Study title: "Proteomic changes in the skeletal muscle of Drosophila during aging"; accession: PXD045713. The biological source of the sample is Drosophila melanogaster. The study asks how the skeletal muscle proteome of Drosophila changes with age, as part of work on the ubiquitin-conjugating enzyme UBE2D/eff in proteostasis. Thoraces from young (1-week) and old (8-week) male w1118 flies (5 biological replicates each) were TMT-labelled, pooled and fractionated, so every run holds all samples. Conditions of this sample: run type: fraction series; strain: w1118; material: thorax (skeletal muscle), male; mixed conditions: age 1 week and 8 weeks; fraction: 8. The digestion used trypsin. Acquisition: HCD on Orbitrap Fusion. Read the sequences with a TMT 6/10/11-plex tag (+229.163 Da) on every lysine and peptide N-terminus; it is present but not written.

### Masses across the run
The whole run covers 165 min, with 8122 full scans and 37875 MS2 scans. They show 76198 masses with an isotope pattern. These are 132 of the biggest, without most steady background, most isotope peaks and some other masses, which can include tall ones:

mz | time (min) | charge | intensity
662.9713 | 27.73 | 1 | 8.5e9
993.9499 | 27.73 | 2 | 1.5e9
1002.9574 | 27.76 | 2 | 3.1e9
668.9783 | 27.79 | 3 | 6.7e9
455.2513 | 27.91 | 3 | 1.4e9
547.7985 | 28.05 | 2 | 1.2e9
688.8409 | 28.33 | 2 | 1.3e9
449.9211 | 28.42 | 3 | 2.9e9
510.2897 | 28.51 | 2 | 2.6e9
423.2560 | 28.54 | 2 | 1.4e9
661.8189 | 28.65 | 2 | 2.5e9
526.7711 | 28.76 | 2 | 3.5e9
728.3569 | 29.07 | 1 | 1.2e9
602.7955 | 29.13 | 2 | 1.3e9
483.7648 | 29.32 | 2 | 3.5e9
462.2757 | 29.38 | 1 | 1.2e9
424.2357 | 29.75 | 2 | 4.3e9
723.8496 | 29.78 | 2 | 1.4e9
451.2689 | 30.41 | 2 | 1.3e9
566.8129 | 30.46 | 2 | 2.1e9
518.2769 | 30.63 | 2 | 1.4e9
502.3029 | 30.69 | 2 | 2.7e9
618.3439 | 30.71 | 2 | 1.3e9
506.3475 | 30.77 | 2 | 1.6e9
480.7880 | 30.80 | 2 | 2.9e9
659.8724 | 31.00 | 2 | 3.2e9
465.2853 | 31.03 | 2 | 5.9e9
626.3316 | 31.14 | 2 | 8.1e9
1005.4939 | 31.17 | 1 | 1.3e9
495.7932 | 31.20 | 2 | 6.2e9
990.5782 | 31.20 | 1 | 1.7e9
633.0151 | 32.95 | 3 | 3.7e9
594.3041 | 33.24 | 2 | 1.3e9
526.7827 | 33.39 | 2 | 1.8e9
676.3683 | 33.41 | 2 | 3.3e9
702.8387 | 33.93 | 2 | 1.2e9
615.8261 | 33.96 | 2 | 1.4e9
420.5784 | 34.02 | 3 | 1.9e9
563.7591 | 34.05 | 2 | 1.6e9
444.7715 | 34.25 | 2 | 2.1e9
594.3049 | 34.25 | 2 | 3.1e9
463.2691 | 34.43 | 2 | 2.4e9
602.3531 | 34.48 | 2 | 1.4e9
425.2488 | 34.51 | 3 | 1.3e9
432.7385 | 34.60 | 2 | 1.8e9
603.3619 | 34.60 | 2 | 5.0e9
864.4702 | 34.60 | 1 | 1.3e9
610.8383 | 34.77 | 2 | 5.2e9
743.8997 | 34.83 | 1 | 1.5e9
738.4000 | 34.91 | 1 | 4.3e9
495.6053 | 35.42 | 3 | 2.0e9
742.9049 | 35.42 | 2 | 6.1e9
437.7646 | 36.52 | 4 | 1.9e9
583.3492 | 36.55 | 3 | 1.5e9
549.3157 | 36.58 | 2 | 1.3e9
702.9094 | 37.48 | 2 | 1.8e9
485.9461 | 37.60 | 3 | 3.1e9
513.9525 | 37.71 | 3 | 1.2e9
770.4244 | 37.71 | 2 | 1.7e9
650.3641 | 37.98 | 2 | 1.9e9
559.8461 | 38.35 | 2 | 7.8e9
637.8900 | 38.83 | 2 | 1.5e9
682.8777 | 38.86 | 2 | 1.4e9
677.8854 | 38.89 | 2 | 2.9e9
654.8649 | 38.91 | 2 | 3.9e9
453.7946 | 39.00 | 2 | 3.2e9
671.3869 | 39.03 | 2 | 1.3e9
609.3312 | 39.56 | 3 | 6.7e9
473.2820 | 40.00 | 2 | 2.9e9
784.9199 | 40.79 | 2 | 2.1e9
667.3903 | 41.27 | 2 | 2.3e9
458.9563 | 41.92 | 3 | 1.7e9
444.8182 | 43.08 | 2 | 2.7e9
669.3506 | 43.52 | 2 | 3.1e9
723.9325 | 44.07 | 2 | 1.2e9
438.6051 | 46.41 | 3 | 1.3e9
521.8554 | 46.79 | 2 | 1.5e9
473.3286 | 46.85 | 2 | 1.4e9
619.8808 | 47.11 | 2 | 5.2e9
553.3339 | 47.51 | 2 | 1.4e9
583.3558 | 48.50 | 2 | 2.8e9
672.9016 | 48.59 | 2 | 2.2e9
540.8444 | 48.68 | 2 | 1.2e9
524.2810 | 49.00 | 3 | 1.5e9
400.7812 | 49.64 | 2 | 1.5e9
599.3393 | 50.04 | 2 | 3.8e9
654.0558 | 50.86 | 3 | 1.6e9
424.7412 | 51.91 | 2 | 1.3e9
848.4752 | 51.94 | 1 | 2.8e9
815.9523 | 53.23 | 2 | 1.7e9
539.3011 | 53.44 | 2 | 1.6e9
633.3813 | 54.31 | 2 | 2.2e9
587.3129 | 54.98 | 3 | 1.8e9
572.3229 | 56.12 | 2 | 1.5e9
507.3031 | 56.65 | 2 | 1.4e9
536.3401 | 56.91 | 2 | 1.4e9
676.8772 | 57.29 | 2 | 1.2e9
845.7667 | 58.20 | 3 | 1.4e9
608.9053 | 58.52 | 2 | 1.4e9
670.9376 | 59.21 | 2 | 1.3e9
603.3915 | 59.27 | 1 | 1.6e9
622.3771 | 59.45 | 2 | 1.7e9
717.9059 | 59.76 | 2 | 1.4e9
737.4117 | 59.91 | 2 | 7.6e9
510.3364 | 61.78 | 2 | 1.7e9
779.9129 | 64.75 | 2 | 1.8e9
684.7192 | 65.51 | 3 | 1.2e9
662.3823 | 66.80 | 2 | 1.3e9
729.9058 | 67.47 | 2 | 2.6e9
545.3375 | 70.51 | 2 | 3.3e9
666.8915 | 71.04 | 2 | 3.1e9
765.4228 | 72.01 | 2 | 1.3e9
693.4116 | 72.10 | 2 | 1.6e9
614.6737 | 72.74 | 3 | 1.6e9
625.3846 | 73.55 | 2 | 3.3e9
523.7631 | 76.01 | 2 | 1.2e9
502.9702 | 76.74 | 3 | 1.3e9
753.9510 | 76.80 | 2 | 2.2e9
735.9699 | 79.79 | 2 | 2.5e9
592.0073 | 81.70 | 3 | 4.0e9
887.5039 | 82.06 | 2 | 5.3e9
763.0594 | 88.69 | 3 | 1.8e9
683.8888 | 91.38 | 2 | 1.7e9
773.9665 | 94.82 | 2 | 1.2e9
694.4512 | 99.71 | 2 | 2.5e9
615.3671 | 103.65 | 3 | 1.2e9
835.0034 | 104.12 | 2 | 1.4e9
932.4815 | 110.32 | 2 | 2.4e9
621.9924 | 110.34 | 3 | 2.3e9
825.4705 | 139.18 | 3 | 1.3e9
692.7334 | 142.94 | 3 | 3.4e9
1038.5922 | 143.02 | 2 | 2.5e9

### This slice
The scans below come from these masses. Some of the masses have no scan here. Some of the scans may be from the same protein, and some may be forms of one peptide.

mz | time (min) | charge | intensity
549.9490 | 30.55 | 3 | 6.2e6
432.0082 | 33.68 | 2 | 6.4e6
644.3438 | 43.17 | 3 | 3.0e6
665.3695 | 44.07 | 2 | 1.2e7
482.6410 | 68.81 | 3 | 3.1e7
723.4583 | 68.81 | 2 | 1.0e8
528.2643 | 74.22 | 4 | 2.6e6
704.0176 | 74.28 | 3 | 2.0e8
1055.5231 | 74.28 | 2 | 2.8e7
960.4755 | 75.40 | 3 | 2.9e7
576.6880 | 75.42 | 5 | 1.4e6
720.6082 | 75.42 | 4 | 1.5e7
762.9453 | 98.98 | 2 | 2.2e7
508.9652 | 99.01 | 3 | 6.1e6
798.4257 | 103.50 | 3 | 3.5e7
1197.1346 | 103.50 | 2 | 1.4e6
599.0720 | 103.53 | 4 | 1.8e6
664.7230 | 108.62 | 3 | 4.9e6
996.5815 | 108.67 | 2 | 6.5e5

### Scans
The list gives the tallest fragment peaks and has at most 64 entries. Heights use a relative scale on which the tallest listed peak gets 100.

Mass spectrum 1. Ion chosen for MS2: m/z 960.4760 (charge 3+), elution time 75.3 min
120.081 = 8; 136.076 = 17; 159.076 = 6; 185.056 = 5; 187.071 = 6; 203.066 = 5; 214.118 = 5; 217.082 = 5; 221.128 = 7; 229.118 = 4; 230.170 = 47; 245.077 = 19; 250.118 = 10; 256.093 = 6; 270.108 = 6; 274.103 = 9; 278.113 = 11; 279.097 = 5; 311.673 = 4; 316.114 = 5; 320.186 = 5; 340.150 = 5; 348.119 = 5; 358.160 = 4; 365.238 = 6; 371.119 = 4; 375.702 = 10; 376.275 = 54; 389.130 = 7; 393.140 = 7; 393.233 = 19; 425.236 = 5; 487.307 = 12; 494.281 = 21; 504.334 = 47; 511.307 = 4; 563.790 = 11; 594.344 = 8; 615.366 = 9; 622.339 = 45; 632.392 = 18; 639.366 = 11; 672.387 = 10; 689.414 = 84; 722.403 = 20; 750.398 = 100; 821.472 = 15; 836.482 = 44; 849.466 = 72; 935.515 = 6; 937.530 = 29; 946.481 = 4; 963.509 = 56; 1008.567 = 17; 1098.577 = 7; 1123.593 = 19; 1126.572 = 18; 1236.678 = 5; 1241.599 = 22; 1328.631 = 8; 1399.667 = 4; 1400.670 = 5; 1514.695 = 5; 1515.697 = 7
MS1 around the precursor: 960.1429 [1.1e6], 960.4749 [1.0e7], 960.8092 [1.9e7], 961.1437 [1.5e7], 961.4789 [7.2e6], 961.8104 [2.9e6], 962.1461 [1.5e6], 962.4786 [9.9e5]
Fragment annotation: 120.081 -> imm F | 136.076 -> imm Y | 159.076 -> internal-SA | 185.056 -> internal-DS-H2O | 187.071 -> internal-AD | 203.066 -> internal-DS | 214.118 -> internal-VN | 217.082 -> internal-DE-CO | 229.118 -> internal-LD | 230.170 -> whole tag | 245.077 -> internal-DE | 250.118 -> internal-NY-CO | 256.093 -> internal-DSA-H2O | 274.103 -> internal-DSA | 278.113 -> internal-NY | 279.097 -> internal-YD | 316.114 -> internal-ADE | 340.150 -> internal-DEL-H2O | 358.160 -> internal-DEL | 365.238 -> a1 | 376.275 -> y1 | 389.130 -> internal-DSAD | 393.140 -> internal-NYD | 393.233 -> b1 | 487.307 -> y2-NH3 | 494.281 -> b2 | 504.334 -> y2 | 594.344 -> a3 | 615.366 -> y3-NH3 | 622.339 -> b3 | 632.392 -> y3 | 672.387 -> y4-NH3 | 689.414 -> y4 | 722.403 -> a4 | 750.398 -> b4 | 821.472 -> a5 | 836.482 -> y5 | 849.466 -> b5 | 935.515 -> a6 | 937.530 -> y6 | 946.481 -> b6-NH3 | 963.509 -> b6 | 1008.567 -> y7 | 1098.577 -> a7 | 1123.593 -> y8 | 1126.572 -> b7 | 1236.678 -> y9 | 1241.599 -> b8 | 1328.631 -> b9 | 1399.667 -> b10 | 1400.670 -> b10 M+1 | 1514.695 -> b11 | 1515.697 -> b11 M+1
Sequence: YTQQVNYDSADELDATFGQQK
Match probability: 99%
Runners-up: none in contention

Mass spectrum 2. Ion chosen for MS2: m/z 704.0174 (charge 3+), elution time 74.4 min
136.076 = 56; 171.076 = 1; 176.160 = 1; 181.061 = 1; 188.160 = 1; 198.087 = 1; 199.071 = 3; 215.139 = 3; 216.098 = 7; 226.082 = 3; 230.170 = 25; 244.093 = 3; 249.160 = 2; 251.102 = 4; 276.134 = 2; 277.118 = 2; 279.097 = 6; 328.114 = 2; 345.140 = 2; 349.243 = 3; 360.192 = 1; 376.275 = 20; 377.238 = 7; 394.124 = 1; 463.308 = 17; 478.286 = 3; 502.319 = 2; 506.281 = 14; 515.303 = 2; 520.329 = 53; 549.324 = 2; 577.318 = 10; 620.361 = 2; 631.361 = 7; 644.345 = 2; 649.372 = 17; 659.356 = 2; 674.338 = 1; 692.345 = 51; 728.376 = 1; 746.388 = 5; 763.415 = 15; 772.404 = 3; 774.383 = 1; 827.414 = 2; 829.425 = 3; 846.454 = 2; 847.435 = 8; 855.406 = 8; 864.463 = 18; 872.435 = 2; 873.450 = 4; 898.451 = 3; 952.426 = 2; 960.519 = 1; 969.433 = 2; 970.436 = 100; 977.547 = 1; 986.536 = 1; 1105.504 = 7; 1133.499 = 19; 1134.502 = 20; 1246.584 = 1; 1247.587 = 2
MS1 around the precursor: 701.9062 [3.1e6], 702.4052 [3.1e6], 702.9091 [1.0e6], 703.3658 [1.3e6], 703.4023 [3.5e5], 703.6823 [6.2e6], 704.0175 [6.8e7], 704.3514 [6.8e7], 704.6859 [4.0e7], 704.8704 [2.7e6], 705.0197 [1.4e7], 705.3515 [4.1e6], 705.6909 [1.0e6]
Fragment annotation: 136.076 -> imm Y | 198.087 -> internal-TN-H2O | 215.139 -> internal-IT | 216.098 -> internal-TN | 226.082 -> internal-NE-H2O | 230.170 -> whole tag | 244.093 -> internal-NE | 251.102 -> internal-DY-CO | 279.097 -> internal-DY | 345.140 -> internal-TNE | 349.243 -> a1 | 376.275 -> y1 | 377.238 -> b1 | 394.124 -> internal-DYD | 463.308 -> y2 | 478.286 -> a2 | 502.319 -> y3-H2O | 506.281 -> b2 | 520.329 -> y3 | 549.324 -> a3 | 577.318 -> b3 | 631.361 -> y4-H2O | 649.372 -> y4 | 674.338 -> b4-H2O | 692.345 -> b4 | 746.388 -> y5-NH3 | 763.415 -> y5 | 827.414 -> a5 | 846.454 -> y6-H2O | 847.435 -> y6-NH3 | 855.406 -> b5 | 864.463 -> y6 | 952.426 -> b6-H2O | 960.519 -> y7-NH3 | 970.436 -> b6 | 977.547 -> y7 | 1105.504 -> a7 | 1133.499 -> b7 | 1134.502 -> b7 M+1 | 1246.584 -> b8 | 1247.587 -> b8 M+1
Sequence: FEADYDYITNEGSK
Match probability: 99%
Runners-up: none in contention

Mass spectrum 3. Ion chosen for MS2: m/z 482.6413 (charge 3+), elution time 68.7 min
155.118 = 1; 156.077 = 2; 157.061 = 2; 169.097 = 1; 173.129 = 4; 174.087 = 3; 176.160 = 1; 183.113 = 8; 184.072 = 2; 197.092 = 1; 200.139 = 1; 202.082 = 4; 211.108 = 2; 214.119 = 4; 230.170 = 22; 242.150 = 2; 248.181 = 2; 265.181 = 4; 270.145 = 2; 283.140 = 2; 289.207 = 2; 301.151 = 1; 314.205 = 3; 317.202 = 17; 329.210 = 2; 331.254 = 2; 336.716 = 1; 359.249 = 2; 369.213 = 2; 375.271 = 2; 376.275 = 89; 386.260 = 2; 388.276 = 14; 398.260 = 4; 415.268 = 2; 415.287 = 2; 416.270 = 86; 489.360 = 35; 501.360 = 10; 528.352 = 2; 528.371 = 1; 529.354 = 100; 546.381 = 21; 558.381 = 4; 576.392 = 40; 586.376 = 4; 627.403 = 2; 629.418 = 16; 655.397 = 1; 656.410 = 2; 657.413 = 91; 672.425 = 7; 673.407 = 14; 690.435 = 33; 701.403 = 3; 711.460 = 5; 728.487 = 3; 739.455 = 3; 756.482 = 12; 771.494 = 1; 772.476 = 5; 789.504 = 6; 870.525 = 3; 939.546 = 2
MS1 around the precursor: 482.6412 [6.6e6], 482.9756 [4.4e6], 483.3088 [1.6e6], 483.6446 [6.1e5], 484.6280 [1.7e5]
Fragment annotation: 174.087 -> internal-NS-CO | 184.072 -> internal-NS-H2O | 202.082 -> internal-NS | 214.119 -> internal-VN | 230.170 -> whole tag | 242.150 -> internal-LQ | 283.140 -> internal-VNS-H2O | 289.207 -> a1 | 301.151 -> internal-VNS | 317.202 -> b1 | 336.716 -> y4-H2O²⁺ | 359.249 -> y1-NH3 | 376.275 -> y1 | 388.276 -> a2 | 398.260 -> b2-H2O | 416.270 -> b2 | 489.360 -> y2 | 501.360 -> a3 | 529.354 -> b3 | 558.381 -> y3-H2O | 576.392 -> y3 | 629.418 -> a4 | 657.413 -> b4 | 672.425 -> y4-H2O | 673.407 -> y4-NH3 | 690.435 -> y4 | 728.487 -> a5 | 739.455 -> b5-NH3 | 756.482 -> b5 | 771.494 -> y5-H2O | 772.476 -> y5-NH3 | 789.504 -> y5 | 870.525 -> b6 | 939.546 -> b7-H2O
Sequence: SVLQVNSLK
Match probability: 99%
Runners-up: none in contention

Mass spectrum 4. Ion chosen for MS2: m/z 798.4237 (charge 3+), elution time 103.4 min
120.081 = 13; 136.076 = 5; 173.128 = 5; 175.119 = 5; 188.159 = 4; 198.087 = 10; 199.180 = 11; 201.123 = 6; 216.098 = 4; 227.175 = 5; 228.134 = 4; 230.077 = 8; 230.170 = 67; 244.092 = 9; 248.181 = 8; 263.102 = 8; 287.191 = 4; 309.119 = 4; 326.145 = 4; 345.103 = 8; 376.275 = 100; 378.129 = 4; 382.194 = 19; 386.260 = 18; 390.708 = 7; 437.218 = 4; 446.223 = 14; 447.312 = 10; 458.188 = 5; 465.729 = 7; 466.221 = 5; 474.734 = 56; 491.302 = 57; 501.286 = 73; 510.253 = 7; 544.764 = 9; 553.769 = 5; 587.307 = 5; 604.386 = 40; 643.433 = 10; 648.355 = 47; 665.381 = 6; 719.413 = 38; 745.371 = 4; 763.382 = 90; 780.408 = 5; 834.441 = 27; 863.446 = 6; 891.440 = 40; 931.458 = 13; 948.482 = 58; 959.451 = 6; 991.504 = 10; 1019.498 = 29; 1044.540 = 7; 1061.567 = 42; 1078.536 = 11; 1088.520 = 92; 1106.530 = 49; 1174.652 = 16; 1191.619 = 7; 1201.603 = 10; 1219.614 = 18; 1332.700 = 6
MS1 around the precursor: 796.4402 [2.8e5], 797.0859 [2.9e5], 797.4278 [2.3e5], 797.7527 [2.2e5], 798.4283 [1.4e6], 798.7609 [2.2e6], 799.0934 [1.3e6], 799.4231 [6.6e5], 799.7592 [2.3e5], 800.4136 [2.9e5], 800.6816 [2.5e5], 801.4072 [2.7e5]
Fragment annotation: 120.081 -> imm F | 173.128 -> internal-SI-CO | 198.087 -> internal-GAS-H2O | 199.180 -> internal-II-CO | 201.123 -> internal-SI | 216.098 -> internal-GAS | 227.175 -> internal-II | 228.134 -> internal-IN | 230.077 -> internal-ND | 230.170 -> whole tag | 244.092 -> internal-DQ | 263.102 -> internal-DF | 287.191 -> b1 | 345.103 -> internal-NDD | 376.275 -> y1 | 378.129 -> internal-DFD | 386.260 -> b2 | 458.188 -> internal-INDD | 491.302 -> y2 | 501.286 -> b3 | 604.386 -> y3 | 648.355 -> b4 | 719.413 -> y4 | 745.371 -> b5-H2O | 763.382 -> b5 | 834.441 -> y5 | 863.446 -> a6 | 891.440 -> b6 | 931.458 -> y6-NH3 | 948.482 -> y6 | 991.504 -> a8 | 1019.498 -> b8 | 1044.540 -> y7-NH3 | 1061.567 -> y7 | 1078.536 -> a9 | 1088.520 -> b9-H2O | 1106.530 -> b9 | 1174.652 -> y8 | 1191.619 -> a10 | 1201.603 -> b10-H2O | 1219.614 -> b10 | 1332.700 -> b11
Sequence: GVDFDQGASIIINDDIDK
Match probability: 99%
Runners-up: none in contention

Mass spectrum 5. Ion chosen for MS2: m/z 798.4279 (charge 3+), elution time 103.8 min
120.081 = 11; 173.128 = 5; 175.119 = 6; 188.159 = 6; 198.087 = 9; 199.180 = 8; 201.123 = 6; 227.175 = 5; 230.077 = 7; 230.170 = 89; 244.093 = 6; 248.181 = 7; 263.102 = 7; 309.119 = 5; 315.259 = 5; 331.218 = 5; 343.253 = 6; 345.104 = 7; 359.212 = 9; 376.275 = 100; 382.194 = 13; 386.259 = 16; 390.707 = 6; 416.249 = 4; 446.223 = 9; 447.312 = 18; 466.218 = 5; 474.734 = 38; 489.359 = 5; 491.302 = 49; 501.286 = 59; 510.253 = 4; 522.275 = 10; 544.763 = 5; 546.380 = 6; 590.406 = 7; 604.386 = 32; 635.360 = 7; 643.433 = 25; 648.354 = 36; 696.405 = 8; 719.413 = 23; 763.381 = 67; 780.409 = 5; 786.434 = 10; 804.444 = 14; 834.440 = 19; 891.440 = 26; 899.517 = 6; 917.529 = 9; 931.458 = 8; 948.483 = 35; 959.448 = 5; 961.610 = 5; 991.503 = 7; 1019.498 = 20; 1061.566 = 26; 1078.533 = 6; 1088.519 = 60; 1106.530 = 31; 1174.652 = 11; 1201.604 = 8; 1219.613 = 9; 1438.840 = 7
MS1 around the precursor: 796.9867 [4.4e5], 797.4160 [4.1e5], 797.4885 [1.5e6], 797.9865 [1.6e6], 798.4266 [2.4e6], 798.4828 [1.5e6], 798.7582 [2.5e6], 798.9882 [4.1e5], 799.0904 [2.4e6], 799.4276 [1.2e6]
The same precursor as scan 4 and at about the same time. Shared peaks include that scan's y1, y2, y3, y4, y5, y6, y7 and y8.
Fragment annotation: 120.081 -> imm F | 173.128 -> internal-SI-CO | 199.180 -> internal-II-CO | 201.123 -> internal-SI | 227.175 -> internal-II | 230.077 -> internal-ND | 230.170 -> whole tag | 244.093 -> internal-DQ | 263.102 -> internal-DF | 345.104 -> internal-NDD | 376.275 -> y1 | 386.259 -> b2 | 491.302 -> y2 | 501.286 -> b3 | 604.386 -> y3 | 635.360 -> y9-H2O²⁺ | 648.354 -> b4 | 719.413 -> y4 | 763.381 -> b5 | 834.440 -> y5 | 891.440 -> b6 | 931.458 -> y6-NH3 | 948.483 -> y6 | 991.503 -> a8 | 1019.498 -> b8 | 1061.566 -> y7 | 1078.533 -> a9 | 1088.519 -> b9-H2O | 1106.530 -> b9 | 1174.652 -> y8 | 1201.604 -> b10-H2O | 1219.613 -> b10
Sequence: GVDFDQGASIIINDDIDK
Match probability: 99%
Runners-up: none in contention

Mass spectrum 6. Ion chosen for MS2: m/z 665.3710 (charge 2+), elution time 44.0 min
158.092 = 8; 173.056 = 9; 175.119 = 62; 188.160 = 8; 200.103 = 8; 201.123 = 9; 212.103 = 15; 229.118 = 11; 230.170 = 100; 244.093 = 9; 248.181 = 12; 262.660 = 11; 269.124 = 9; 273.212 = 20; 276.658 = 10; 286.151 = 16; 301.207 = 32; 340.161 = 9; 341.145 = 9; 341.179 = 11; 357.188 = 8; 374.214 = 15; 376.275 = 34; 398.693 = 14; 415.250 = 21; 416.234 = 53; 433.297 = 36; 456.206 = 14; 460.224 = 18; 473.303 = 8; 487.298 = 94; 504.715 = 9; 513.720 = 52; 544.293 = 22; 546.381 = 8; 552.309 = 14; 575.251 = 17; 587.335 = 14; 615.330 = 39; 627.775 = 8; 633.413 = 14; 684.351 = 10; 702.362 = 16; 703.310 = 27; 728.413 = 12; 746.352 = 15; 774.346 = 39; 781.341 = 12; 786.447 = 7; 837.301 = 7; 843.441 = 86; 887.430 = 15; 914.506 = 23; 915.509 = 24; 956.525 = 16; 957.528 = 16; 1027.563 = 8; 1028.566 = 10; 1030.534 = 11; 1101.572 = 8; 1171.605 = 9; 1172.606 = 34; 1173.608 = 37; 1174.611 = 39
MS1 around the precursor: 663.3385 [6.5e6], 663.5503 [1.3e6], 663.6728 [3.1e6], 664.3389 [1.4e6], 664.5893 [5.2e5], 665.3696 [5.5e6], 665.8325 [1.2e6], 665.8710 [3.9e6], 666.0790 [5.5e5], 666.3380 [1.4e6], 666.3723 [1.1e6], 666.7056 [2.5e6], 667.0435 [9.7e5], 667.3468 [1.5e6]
Fragment annotation: 158.092 -> y1-NH3 | 175.119 -> y1 | 230.170 -> whole tag | 273.212 -> a1 | 286.151 -> y2-NH3 | 301.207 -> b1 | 357.188 -> y3-NH3 | 374.214 -> y3 | 416.234 -> b2 | 487.298 -> y4 | 544.293 -> b3 | 587.335 -> a4 | 615.330 -> b4 | 728.413 -> b5 | 786.447 -> y7 | 843.441 -> b6 | 914.506 -> y8 | 915.509 -> y8 M+1 | 956.525 -> b7 | 957.528 -> b7 M+1 | 1027.563 -> b8 | 1028.566 -> b8 M+1
Sequence: ADQALDLAQR
Match probability: 99%
Runners-up: none in contention

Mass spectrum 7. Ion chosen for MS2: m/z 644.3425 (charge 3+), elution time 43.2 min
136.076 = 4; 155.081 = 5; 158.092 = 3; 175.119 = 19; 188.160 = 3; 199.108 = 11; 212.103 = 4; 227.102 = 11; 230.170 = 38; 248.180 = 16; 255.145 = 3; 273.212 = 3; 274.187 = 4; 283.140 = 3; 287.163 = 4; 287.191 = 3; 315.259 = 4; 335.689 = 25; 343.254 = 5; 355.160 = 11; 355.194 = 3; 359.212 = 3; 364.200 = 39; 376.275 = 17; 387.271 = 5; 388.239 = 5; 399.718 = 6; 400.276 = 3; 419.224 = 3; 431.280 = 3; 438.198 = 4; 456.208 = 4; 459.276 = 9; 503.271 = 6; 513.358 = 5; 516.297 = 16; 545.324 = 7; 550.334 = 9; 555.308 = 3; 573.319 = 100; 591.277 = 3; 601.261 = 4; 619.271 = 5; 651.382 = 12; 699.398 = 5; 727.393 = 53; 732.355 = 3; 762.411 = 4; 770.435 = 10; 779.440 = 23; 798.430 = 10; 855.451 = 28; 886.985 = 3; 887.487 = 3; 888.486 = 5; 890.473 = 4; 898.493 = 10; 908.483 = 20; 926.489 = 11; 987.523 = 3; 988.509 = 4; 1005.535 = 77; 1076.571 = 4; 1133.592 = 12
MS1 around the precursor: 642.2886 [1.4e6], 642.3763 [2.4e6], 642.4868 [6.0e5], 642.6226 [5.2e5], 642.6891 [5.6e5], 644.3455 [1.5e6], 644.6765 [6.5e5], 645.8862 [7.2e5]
Fragment annotation: 136.076 -> imm Y | 155.081 -> internal-GP | 158.092 -> y1-NH3 | 175.119 -> y1 | 199.108 -> internal-PE-CO | 212.103 -> internal-GGP | 227.102 -> internal-PE | 230.170 -> whole tag | 274.187 -> y2 | 283.140 -> internal-AGGP | 287.191 -> b1 | 355.160 -> internal-PEQ | 387.271 -> y3 | 388.239 -> b2 | 431.280 -> a3 | 456.208 -> internal-PEQT | 459.276 -> b3 | 503.271 -> y8²⁺ | 516.297 -> b4 | 545.324 -> a5 | 550.334 -> y4 | 555.308 -> b5-H2O | 573.319 -> b5 | 619.271 -> internal-PEQTY | 651.382 -> y5 | 699.398 -> a7 | 727.393 -> b7 | 732.355 -> internal-PEQTYI | 762.411 -> y6-NH3 | 770.435 -> a8 | 779.440 -> y6 | 798.430 -> b8 | 855.451 -> b9 | 890.473 -> y7-H2O | 898.493 -> a10 | 908.483 -> y7 | 926.489 -> b10 | 987.523 -> y8-H2O | 988.509 -> y8-NH3 | 1005.535 -> y8 | 1076.571 -> y9 | 1133.592 -> y10
Sequence: GTAGGPGAGAPEQTYIVR
Match probability: 99%
Runners-up: none in contention

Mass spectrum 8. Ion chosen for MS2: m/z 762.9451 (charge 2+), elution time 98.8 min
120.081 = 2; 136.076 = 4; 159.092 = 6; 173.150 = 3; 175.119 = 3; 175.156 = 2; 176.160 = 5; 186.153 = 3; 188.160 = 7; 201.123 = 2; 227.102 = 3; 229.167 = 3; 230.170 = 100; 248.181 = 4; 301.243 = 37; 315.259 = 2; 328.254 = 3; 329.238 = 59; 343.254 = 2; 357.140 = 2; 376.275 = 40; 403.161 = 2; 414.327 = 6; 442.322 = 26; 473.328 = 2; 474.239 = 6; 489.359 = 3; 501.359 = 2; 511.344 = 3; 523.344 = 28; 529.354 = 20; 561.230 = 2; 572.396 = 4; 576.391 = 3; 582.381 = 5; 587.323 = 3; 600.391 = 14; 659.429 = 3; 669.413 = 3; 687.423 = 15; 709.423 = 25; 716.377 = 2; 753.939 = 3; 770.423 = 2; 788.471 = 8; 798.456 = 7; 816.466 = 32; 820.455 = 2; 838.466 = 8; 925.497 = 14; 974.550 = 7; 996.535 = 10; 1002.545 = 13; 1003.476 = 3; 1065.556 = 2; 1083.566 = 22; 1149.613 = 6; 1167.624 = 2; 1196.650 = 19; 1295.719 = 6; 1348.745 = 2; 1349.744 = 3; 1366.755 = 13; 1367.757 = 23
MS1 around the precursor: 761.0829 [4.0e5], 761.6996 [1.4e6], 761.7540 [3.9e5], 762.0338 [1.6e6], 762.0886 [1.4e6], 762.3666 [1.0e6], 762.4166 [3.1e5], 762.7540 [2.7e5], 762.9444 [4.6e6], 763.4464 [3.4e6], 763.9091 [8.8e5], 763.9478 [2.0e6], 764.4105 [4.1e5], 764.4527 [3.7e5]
Fragment annotation: 120.081 -> imm F | 159.092 -> imm W | 201.123 -> internal-IS | 230.170 -> whole tag | 301.243 -> a1 | 329.238 -> b1 | 376.275 -> y1 | 403.161 -> internal-SEW | 414.327 -> a2 | 442.322 -> b2 | 501.359 -> a3 | 511.344 -> b3-H2O | 523.344 -> y2 | 529.354 -> b3 | 572.396 -> a4 | 582.381 -> b4-H2O | 600.391 -> b4 | 659.429 -> a5 | 669.413 -> b5-H2O | 687.423 -> b5 | 709.423 -> y3 | 753.939 -> parent-H2O²⁺ | 788.471 -> a6 | 798.456 -> b6-H2O | 816.466 -> b6 | 820.455 -> y4-H2O | 838.466 -> y4 | 925.497 -> y5 | 974.550 -> a7 | 996.535 -> y6 | 1002.545 -> b7 | 1065.556 -> y7-H2O | 1083.566 -> y7 | 1149.613 -> b8 | 1196.650 -> y8
Sequence: VISASEWFK
Match probability: 99%
Runners-up: none in contention

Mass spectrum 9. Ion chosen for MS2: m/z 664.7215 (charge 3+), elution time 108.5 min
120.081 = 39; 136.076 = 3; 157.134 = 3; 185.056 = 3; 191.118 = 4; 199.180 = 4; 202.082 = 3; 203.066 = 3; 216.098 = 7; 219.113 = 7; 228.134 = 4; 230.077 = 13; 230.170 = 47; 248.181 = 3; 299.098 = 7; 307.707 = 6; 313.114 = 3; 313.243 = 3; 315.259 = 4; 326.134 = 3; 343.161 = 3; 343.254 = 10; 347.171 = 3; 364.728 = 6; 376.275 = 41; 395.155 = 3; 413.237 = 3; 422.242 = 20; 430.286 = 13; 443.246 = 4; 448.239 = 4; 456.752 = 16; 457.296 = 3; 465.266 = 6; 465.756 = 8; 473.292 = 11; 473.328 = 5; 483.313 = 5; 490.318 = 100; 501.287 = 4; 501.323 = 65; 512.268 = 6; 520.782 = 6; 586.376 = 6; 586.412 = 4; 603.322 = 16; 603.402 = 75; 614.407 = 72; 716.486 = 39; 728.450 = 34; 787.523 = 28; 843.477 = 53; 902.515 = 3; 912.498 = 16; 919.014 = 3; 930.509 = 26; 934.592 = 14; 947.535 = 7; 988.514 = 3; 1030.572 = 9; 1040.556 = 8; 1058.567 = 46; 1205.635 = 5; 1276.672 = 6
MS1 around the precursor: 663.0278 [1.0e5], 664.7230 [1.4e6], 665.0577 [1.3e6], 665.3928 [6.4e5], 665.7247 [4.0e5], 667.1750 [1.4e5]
Fragment annotation: 120.081 -> imm F | 185.056 -> internal-DS-H2O | 191.118 -> internal-FA-CO | 202.082 -> internal-ND-CO | 203.066 -> internal-DS | 216.098 -> internal-SQ | 219.113 -> internal-FA | 228.134 -> internal-LN | 230.077 -> internal-ND | 230.170 -> whole tag | 315.259 -> a1 | 343.161 -> internal-LND | 343.254 -> b1 | 347.171 -> internal-QFA | 376.275 -> y1 | 430.286 -> b2 | 473.292 -> y2-NH3 | 473.328 -> a3 | 483.313 -> b3-H2O | 490.318 -> y2 | 501.323 -> b3 | 586.376 -> y3-NH3 | 586.412 -> a4 | 603.402 -> y3 | 614.407 -> b4 | 716.486 -> y4 | 728.450 -> b5 | 787.523 -> y5 | 843.477 -> b6 | 902.515 -> a7 | 912.498 -> b7-H2O | 930.509 -> b7 | 934.592 -> y6 | 1030.572 -> a8 | 1040.556 -> b8-H2O | 1058.567 -> b8 | 1205.635 -> b9 | 1276.672 -> b10
Sequence: LSALNDSQFALLNK
Match probability: 99%
Runners-up: none in contention

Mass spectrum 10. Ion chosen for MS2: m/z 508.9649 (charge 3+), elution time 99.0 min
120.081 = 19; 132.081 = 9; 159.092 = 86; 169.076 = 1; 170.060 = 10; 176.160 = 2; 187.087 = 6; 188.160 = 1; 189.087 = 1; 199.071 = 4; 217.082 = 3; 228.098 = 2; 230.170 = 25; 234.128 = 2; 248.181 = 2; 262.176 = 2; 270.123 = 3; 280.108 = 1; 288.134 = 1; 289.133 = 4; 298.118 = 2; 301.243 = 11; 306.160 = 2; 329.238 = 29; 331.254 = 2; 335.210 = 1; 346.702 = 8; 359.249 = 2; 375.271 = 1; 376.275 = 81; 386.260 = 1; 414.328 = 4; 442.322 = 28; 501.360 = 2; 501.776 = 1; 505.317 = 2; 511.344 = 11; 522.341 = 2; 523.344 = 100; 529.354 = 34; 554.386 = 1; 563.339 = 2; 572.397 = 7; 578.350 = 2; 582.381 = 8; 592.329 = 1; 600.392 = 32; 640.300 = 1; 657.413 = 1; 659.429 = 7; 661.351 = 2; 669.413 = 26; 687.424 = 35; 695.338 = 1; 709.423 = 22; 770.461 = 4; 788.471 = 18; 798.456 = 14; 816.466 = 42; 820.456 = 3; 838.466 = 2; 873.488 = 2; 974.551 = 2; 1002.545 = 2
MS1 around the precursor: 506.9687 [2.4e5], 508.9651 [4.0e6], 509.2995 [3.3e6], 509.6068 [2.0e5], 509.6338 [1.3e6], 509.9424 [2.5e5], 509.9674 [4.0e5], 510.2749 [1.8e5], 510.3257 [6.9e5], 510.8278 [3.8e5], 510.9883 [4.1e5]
Same neutral mass as scan 8, in a different charge state and at about the same time. Shared peaks include that scan's b4, b5, b6, b7, y1, y2, y3 and y4.
Fragment annotation: 120.081 -> imm F | 159.092 -> imm W | 189.087 -> internal-SE-CO | 199.071 -> internal-SE-H2O | 217.082 -> internal-SE | 230.170 -> whole tag | 262.176 -> y2²⁺ | 301.243 -> a1 | 329.238 -> b1 | 346.702 -> y3-NH3²⁺ | 359.249 -> y1-NH3 | 376.275 -> y1 | 414.328 -> a2 | 442.322 -> b2 | 501.360 -> a3 | 511.344 -> b3-H2O | 523.344 -> y2 | 529.354 -> b3 | 572.397 -> a4 | 582.381 -> b4-H2O | 600.392 -> b4 | 659.429 -> a5 | 669.413 -> b5-H2O | 687.424 -> b5 | 709.423 -> y3 | 788.471 -> a6 | 798.456 -> b6-H2O | 816.466 -> b6 | 820.456 -> y4-H2O | 838.466 -> y4 | 974.551 -> a7 | 1002.545 -> b7
Sequence: VISASEWFK
Match probability: 99%
Runners-up: none in contention

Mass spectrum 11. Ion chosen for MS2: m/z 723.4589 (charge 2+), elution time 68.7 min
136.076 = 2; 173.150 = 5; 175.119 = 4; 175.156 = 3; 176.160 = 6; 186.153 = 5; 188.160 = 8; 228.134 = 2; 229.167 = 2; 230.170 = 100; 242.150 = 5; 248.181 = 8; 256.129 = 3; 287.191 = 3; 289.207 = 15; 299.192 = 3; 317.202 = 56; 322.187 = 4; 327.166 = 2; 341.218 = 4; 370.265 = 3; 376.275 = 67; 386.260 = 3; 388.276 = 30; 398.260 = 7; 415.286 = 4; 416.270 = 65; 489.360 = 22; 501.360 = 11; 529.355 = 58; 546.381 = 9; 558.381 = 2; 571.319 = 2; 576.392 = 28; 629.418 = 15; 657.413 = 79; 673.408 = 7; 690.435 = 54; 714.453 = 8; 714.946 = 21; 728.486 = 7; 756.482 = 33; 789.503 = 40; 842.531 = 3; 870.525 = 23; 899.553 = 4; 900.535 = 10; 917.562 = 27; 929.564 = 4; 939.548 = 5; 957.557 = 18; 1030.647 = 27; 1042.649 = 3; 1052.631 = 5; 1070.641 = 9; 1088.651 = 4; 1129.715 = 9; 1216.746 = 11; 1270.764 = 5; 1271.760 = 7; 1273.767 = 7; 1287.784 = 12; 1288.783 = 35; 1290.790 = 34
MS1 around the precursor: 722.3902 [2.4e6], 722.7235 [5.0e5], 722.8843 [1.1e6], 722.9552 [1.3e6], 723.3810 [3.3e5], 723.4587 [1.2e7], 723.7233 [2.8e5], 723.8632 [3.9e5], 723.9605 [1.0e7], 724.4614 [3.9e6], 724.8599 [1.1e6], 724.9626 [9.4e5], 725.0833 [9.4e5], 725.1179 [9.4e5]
Same neutral mass as scan 3, in a different charge state and at about the same time. The peaks in common include that scan's b4, b5, b6, y1, y2, y3, y4 and y5.
Fragment annotation: 228.134 -> internal-QV | 230.170 -> whole tag | 242.150 -> internal-LQ | 289.207 -> a1 | 317.202 -> b1 | 341.218 -> internal-VLQ | 376.275 -> y1 | 388.276 -> a2 | 398.260 -> b2-H2O | 416.270 -> b2 | 489.360 -> y2 | 501.360 -> a3 | 529.355 -> b3 | 558.381 -> y3-H2O | 576.392 -> y3 | 629.418 -> a4 | 657.413 -> b4 | 673.408 -> y4-NH3 | 690.435 -> y4 | 714.453 -> parent-H2O²⁺ | 714.946 -> parent-NH3²⁺ | 728.486 -> a5 | 756.482 -> b5 | 789.503 -> y5 | 842.531 -> a6 | 870.525 -> b6 | 899.553 -> y6-H2O | 900.535 -> y6-NH3 | 917.562 -> y6 | 929.564 -> a7 | 939.548 -> b7-H2O | 957.557 -> b7 | 1030.647 -> y7 | 1042.649 -> a8 | 1052.631 -> b8-H2O | 1070.641 -> b8 | 1129.715 -> y8
Sequence: SVLQVNSLK
Match probability: 99%
Runners-up: none in contention

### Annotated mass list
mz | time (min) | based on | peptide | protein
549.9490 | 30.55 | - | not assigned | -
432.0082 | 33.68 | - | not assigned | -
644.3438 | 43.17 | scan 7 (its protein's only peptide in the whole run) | GTAGGPGAGAPEQTYIVR | Wdr59 (rests on one peptide)
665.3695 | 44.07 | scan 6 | ADQALDLAQR | qtc
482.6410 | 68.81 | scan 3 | SVLQVNSLK | Prolyl endopeptidase (Q9VKW5)
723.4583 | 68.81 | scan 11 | SVLQVNSLK | Prolyl endopeptidase (Q9VKW5)
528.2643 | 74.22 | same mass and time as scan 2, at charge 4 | FEADYDYITNEGSK | Prolyl endopeptidase (Q9VKW5)
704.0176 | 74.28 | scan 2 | FEADYDYITNEGSK | Prolyl endopeptidase (Q9VKW5)
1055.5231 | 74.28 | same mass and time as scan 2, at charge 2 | FEADYDYITNEGSK | Prolyl endopeptidase (Q9VKW5)
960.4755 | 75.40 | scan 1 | YTQQVNYDSADELDATFGQQK | koi
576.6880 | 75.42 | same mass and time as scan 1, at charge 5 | YTQQVNYDSADELDATFGQQK | koi
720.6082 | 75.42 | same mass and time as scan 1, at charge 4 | YTQQVNYDSADELDATFGQQK | koi
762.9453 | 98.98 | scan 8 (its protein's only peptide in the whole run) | VISASEWFK | 10-formyltetrahydrofolate dehydrogenase (Q6NNU7) (rests on one peptide)
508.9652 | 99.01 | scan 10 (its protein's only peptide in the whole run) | VISASEWFK | 10-formyltetrahydrofolate dehydrogenase (Q6NNU7) (rests on one peptide)
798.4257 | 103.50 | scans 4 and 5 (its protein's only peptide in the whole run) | GVDFDQGASIIINDDIDK | Spn77Bc (rests on one peptide)
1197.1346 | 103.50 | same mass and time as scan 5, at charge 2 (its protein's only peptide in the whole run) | GVDFDQGASIIINDDIDK | Spn77Bc (rests on one peptide)
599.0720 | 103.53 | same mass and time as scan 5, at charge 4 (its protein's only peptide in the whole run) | GVDFDQGASIIINDDIDK | Spn77Bc (rests on one peptide)
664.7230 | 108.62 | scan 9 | LSALNDSQFALLNK | koi
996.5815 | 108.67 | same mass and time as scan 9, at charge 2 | LSALNDSQFALLNK | koi

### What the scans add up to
- Scans 1 and 9: 2 peptides of Klaroid protein (koi, A0A0B4KEE4). These scans cover residues 227-247 and 656-669 of its 965 residues.
- Scans 2, 3 and 11: 2 peptides of Prolyl endopeptidase (Dmel\CG5355, Q9VKW5). These scans cover residues 330-343 and 403-411 of its 756 residues.